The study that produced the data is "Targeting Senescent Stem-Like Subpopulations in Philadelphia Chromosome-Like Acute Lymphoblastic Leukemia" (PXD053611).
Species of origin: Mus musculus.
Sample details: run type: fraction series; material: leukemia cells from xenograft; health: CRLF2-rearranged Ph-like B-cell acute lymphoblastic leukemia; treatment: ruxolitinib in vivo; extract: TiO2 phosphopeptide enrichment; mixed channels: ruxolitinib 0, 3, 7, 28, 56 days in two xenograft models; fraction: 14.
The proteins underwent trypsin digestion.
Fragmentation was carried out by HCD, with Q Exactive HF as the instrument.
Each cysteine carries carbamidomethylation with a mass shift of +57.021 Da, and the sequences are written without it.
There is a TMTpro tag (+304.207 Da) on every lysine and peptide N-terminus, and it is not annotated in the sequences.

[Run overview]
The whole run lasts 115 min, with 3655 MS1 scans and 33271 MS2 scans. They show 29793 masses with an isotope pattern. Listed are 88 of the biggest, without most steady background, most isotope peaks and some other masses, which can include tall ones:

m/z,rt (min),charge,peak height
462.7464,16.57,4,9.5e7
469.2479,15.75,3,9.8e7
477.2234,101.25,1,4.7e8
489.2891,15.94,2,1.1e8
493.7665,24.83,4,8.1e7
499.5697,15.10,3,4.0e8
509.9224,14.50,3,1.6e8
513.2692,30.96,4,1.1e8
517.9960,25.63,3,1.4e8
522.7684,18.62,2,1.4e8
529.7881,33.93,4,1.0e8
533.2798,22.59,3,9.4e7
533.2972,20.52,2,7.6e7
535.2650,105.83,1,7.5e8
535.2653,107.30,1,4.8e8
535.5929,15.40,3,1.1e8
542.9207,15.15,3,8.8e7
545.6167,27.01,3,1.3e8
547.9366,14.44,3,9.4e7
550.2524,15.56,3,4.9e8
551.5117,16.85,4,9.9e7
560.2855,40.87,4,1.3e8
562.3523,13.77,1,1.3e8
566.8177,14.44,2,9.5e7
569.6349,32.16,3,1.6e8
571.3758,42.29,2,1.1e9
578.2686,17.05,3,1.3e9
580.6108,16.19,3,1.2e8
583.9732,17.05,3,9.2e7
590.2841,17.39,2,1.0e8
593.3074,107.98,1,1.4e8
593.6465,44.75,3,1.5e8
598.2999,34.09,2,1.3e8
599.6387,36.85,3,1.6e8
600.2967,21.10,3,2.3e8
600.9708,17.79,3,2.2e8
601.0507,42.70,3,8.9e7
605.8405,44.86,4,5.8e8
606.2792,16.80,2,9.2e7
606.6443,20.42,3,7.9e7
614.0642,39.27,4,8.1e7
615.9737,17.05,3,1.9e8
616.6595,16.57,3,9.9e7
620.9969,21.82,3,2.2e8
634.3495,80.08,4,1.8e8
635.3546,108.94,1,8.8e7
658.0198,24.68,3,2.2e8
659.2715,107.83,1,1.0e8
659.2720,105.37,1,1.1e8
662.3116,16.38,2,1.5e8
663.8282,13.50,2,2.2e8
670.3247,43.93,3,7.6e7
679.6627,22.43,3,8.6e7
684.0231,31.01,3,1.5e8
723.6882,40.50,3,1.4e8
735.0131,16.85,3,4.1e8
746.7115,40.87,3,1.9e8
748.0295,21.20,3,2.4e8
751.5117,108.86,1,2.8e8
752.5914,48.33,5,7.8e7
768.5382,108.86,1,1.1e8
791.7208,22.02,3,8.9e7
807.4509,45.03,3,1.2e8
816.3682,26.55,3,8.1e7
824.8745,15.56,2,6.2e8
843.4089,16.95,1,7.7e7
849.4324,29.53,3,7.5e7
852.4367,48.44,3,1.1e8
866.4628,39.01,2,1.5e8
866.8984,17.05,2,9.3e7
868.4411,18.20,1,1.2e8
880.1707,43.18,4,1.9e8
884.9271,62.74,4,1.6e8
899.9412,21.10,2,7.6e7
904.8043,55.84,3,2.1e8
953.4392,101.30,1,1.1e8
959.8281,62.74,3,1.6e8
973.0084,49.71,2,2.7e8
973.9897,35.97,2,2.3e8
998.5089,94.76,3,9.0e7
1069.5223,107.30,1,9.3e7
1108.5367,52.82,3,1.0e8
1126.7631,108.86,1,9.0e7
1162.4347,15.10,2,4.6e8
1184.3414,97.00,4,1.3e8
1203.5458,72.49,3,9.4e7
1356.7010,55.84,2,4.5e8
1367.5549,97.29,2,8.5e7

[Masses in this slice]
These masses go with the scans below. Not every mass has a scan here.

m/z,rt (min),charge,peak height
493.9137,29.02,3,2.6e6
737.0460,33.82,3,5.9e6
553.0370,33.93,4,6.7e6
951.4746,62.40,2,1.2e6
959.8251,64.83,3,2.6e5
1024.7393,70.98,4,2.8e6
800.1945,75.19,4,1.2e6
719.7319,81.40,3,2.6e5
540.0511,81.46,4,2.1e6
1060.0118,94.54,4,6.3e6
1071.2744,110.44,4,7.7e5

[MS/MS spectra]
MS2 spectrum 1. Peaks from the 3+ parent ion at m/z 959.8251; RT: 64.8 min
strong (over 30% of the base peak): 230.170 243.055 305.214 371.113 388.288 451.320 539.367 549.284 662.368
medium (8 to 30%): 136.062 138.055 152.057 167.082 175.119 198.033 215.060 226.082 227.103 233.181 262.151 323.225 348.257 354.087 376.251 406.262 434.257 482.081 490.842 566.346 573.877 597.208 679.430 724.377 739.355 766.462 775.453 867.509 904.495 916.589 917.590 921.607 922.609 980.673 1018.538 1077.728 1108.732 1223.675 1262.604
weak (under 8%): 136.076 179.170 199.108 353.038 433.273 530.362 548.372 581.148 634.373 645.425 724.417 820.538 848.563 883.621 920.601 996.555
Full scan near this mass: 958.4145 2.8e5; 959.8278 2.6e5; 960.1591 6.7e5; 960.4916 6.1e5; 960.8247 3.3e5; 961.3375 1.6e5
Assignment: unassigned

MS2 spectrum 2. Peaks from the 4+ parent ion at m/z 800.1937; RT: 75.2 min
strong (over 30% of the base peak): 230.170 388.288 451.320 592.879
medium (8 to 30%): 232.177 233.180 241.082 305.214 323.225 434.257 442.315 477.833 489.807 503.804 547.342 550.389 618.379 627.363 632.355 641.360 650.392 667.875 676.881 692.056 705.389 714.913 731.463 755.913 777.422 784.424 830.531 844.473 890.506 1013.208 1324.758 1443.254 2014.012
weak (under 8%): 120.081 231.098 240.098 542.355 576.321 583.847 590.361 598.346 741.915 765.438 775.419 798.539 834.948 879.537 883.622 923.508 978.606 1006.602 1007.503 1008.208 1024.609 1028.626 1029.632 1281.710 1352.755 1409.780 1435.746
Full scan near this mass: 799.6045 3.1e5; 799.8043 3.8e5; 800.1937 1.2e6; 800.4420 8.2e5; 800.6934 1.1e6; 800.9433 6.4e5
Assignment: ERFGIVTSSAGTGTTEDTEAKK
Confidence: high
Peak assignments:
mz,ion
120.08,Imm-F
231.10,internal-TE
305.21,cleaved tag
434.26,b1
442.32,y2 2+
451.32,y1
477.83,y3 2+
503.80,b6 2+
542.36,y4 2+
590.36,b2
592.88,y5 2+
632.36,b9-H2O 2+
641.36,b9 2+
650.39,y6 2+
667.88,b10-H2O 2+
676.88,b10 2+
705.39,b11 2+
714.91,y7 2+
755.91,b12 2+
765.44,y8 2+
775.42,b13-H2O 2+
777.42,b4-NH3
784.42,b13 2+
834.95,b14 2+
844.47,y10 2+
883.62,y2
890.51,b5-NH3
923.51,y12 2+
978.61,a6
1006.60,b6
1007.50,b17 2+
1281.71,b9
1324.76,a10
1352.76,b10
1409.78,b11
2014.01,b17

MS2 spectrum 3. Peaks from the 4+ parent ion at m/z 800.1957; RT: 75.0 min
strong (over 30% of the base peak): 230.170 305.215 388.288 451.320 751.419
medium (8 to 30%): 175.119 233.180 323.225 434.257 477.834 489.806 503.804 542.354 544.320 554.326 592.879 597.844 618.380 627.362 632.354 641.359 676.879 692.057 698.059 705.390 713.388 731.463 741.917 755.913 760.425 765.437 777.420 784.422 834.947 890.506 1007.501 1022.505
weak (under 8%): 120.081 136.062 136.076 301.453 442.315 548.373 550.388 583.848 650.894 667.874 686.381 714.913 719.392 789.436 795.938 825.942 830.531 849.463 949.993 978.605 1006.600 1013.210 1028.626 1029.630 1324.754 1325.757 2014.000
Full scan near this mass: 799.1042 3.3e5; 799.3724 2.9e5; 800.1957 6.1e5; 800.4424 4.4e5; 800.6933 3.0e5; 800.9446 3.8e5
The same precursor as scan 2 and at about the same time. Recurring here: scan 2's b17 2+, y1, y2 2+, y3 2+, y4 2+, y5 2+, y7 2+ and y8 2+.
Assignment: ERFGIVTSSAGTGTTEDTEAKK
Confidence: high
Peak assignments:
mz,ion
120.08,Imm-F
305.22,cleaved tag
434.26,b1
442.32,y2 2+
451.32,y1
477.83,y3 2+
503.80,b6 2+
542.35,y4 2+
554.33,b7 2+
592.88,y5 2+
597.84,b8 2+
632.35,b9-H2O 2+
641.36,b9 2+
667.87,b10-H2O 2+
676.88,b10 2+
705.39,b11 2+
714.91,y7 2+
755.91,b12 2+
765.44,y8 2+
777.42,b4-NH3
784.42,b13 2+
795.94,prec-NH3 4+
825.94,b14-H2O 2+
834.95,b14 2+
890.51,b5-NH3
949.99,b16 2+
978.61,a6
1006.60,b6
1007.50,b17 2+
2014.00,b17

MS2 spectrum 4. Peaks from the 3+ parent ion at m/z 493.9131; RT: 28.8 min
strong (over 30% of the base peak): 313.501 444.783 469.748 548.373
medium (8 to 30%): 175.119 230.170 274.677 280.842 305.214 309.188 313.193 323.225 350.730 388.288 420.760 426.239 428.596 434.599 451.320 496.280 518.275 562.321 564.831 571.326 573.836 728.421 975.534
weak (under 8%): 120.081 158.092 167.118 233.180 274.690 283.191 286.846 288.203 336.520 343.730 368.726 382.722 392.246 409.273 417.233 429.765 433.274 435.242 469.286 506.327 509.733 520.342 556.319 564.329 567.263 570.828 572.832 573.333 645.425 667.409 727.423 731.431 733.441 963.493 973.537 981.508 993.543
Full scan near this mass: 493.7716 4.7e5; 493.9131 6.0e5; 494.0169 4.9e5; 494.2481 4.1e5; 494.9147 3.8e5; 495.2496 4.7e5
Assignment: SRS(+79.97)ESSERR via the M+2 peak
Confidence: very low
Other possibilities: SRSESS(+79.97)ERR via the M+2 peak (very low); SRSES(+79.97)SERR via the M+2 peak (very low)
Peak assignments, taking the likeliest candidate:
mz,ion
158.09,y1-NH3
175.12,y1
274.68,b2 2+
305.21,cleaved tag
309.19,b3-H3PO4 2+
392.25,b1
417.23,b5-H3PO4 2+
509.73,b6 2+

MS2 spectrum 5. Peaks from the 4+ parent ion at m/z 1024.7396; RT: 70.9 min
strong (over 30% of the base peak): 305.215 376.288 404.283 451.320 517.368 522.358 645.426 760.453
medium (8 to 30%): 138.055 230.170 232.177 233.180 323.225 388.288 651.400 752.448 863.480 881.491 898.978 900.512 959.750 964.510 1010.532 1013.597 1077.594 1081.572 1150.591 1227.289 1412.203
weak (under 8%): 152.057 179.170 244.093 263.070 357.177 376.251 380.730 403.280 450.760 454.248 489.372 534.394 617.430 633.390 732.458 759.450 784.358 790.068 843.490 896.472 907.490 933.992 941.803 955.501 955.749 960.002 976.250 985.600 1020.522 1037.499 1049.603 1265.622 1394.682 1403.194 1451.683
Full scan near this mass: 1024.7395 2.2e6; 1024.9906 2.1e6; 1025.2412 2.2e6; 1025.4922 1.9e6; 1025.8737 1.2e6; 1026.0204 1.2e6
Assignment: no confident match

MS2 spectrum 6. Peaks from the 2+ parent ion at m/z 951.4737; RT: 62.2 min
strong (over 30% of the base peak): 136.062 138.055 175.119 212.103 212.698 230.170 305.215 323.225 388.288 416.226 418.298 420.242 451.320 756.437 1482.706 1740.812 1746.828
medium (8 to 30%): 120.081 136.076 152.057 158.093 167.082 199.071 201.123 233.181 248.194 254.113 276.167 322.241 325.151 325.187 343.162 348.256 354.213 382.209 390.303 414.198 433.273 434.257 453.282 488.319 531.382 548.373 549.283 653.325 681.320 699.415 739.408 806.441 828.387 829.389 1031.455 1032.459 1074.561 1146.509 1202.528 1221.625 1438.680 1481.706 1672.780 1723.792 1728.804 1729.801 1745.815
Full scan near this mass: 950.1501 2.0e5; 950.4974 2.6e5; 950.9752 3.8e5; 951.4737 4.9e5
Assignment: unidentified

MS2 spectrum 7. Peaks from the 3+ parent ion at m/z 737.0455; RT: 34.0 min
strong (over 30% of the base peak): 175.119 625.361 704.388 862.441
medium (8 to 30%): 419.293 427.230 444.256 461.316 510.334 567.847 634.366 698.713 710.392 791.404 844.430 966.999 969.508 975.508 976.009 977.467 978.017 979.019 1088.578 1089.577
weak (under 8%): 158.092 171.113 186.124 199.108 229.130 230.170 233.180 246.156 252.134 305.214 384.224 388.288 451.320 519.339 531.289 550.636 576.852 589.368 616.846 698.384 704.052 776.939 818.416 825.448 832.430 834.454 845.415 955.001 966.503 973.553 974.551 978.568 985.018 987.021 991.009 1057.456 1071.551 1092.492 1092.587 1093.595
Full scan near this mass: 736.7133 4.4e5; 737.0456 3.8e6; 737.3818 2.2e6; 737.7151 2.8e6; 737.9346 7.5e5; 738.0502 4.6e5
Assignment: RKGS(+79.97)DDAPYSPTAR
Confidence: high
Peak assignments:
mz,ion
158.09,y1-NH3
171.11,internal-PT-CO
175.12,y1
199.11,internal-PT
229.13,y2-NH3
246.16,y2
305.21,cleaved tag
427.23,y4-NH3
444.26,y4
461.32,b1
510.33,b4-H3PO4 2+
531.29,y5
567.85,b5-H3PO4 2+
625.36,b6-H3PO4 2+
704.39,prec-H3PO4 3+
791.40,y7
834.45,b10-H3PO4 2+
844.43,y8-H2O
845.42,y8-NH3
862.44,y8
977.47,y9
1092.49,y10

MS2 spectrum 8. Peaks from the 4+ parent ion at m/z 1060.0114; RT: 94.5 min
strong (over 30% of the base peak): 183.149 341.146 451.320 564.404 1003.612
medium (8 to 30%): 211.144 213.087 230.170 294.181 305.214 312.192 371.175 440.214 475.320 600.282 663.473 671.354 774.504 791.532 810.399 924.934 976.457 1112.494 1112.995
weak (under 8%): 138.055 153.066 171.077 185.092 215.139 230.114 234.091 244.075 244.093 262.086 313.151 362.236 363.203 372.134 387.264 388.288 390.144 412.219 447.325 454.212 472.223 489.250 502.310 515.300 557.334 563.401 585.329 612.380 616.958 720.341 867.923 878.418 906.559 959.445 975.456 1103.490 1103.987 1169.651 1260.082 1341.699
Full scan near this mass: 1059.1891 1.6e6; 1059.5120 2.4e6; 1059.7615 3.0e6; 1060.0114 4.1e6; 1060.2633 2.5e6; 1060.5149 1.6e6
Assignment: GIHNFRAS(+79.97)GDYDNDCTNPITPLCTQPDQVIK via the M+2 peak
Confidence: fairly high
Peak assignments:
mz,ion
183.15,internal-PI-CO
185.09,internal-PD-CO
211.14,internal-PI
213.09,internal-PD
215.14,internal-IT
230.11,internal-TQ
234.09,internal-CT-CO
244.08,internal-CT-H2O
244.09,internal-DQ
262.09,internal-CT
294.18,internal-PIT-H2O
305.21,cleaved tag
312.19,internal-PIT
313.15,internal-TNP
341.15,internal-QPD
362.24,b1
371.18,internal-PLC
372.13,internal-CTQ-H2O
390.14,internal-CTQ
440.21,internal-PDQV
447.33,a2
451.32,y1
472.22,internal-TPLC
475.32,b2
502.31,y6 2+
515.30,b6 2+
557.33,y7-H2O 2+
564.40,y2
585.33,b8-H3PO4 2+
600.28,internal-PLCTQ
612.38,b3
663.47,y3
671.35,b10-H3PO4 2+
720.34,b10 2+
774.50,y4-NH3
791.53,y4
810.40,b12-H3PO4 2+
906.56,y5
924.93,b14-H3PO4 2+
1003.61,y6
1112.49,b17-H3PO4 2+
1113.00,b17-H3PO4 2+ iso1
1169.65,b8-H3PO4
1341.70,b10-H3PO4

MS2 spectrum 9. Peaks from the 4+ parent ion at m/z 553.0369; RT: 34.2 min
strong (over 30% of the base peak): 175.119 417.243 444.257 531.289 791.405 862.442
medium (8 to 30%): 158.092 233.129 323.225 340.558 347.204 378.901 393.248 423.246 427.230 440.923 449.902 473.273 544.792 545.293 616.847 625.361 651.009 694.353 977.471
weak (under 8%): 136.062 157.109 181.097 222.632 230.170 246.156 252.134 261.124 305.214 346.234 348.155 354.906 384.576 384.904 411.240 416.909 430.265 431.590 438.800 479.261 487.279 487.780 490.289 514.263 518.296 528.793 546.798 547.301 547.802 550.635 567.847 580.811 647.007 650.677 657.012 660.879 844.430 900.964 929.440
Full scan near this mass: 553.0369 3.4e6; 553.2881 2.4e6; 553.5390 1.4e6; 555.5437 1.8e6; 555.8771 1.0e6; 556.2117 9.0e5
Same neutral mass as scan 7, in a different charge state and at about the same time. Shared peaks include that scan's y1, y2, y4, y5, y7, y8 and y9.
Assignment: RKGS(+79.97)DDAPYSPTAR
Confidence: high
Peak assignments:
mz,ion
157.11,y1-H2O
158.09,y1-NH3
175.12,y1
222.63,y4 2+
233.13,internal-PY-CO
246.16,y2
261.12,internal-PY
305.21,cleaved tag
347.20,y3
348.16,internal-PYS
427.23,y4-NH3
438.80,b2-NH3 2+
444.26,y4
449.90,b6 3+
514.26,y5-NH3
531.29,y5
567.85,b5-H3PO4 2+
625.36,b6-H3PO4 2+
660.88,b7-H3PO4 2+
694.35,y6
791.41,y7
844.43,y8-H2O
862.44,y8
977.47,y9

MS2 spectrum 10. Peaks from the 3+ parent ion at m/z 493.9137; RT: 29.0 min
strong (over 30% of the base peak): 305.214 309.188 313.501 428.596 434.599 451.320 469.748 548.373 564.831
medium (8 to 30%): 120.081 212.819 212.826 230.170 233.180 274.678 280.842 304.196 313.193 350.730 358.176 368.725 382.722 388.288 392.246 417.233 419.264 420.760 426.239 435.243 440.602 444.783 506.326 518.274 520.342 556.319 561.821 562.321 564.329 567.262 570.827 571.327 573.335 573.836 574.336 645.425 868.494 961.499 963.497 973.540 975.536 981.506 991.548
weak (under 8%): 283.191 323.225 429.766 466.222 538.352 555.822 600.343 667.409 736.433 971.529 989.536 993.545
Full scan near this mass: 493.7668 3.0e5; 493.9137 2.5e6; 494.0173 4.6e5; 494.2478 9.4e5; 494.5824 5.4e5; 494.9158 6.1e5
Assignment: none found

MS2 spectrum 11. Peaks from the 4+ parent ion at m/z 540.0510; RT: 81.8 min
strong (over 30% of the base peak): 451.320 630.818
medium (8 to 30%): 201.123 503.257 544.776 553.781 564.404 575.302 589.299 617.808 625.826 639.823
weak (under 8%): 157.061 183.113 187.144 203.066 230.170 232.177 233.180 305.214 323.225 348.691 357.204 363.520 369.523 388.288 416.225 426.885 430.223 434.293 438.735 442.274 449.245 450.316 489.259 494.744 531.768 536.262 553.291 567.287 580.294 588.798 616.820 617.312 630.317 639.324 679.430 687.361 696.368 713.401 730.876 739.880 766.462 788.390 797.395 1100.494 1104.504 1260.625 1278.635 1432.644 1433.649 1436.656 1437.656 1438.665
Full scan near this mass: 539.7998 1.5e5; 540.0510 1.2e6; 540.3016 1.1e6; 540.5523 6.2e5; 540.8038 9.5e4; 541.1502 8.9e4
Assignment: HRDYETATLSDIK
Confidence: high
Peak assignments:
mz,ion
183.11,internal-LS-H2O
201.12,internal-LS
203.07,internal-SD
305.21,cleaved tag
348.69,b3-NH3 2+
357.20,b3 2+
369.52,b6 3+
426.89,b8 3+
430.22,b4-NH3 2+
434.29,y1-NH3
438.74,b4 2+
442.27,b1
451.32,y1
494.74,b5-NH3 2+
503.26,b5 2+
544.78,b6-H2O 2+
553.78,b6 2+
564.40,y2
580.29,b7-H2O 2+
589.30,b7 2+
630.82,b8-H2O 2+
639.82,b8 2+
679.43,y3
687.36,b9-H2O 2+
696.37,b9 2+
713.40,b3
730.88,b10-H2O 2+
739.88,b10 2+
766.46,y4
788.39,b11-H2O 2+
797.40,b11 2+
1260.63,b8-H2O
1278.64,b8

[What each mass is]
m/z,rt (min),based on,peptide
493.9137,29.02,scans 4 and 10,SRS(+79.97)ESSERR via the M+2 peak (only a guess)
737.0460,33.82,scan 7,RKGS(+79.97)DDAPYSPTAR
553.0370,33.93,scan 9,RKGS(+79.97)DDAPYSPTAR
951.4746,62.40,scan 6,unlabelled
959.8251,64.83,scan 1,unlabelled
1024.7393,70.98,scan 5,unlabelled
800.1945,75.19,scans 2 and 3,ERFGIVTSSAGTGTTEDTEAKK
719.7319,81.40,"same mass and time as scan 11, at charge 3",HRDYETATLSDIK
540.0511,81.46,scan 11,HRDYETATLSDIK
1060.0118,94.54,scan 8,GIHNFRAS(+79.97)GDYDNDCTNPITPLCTQPDQVIK via the M+2 peak
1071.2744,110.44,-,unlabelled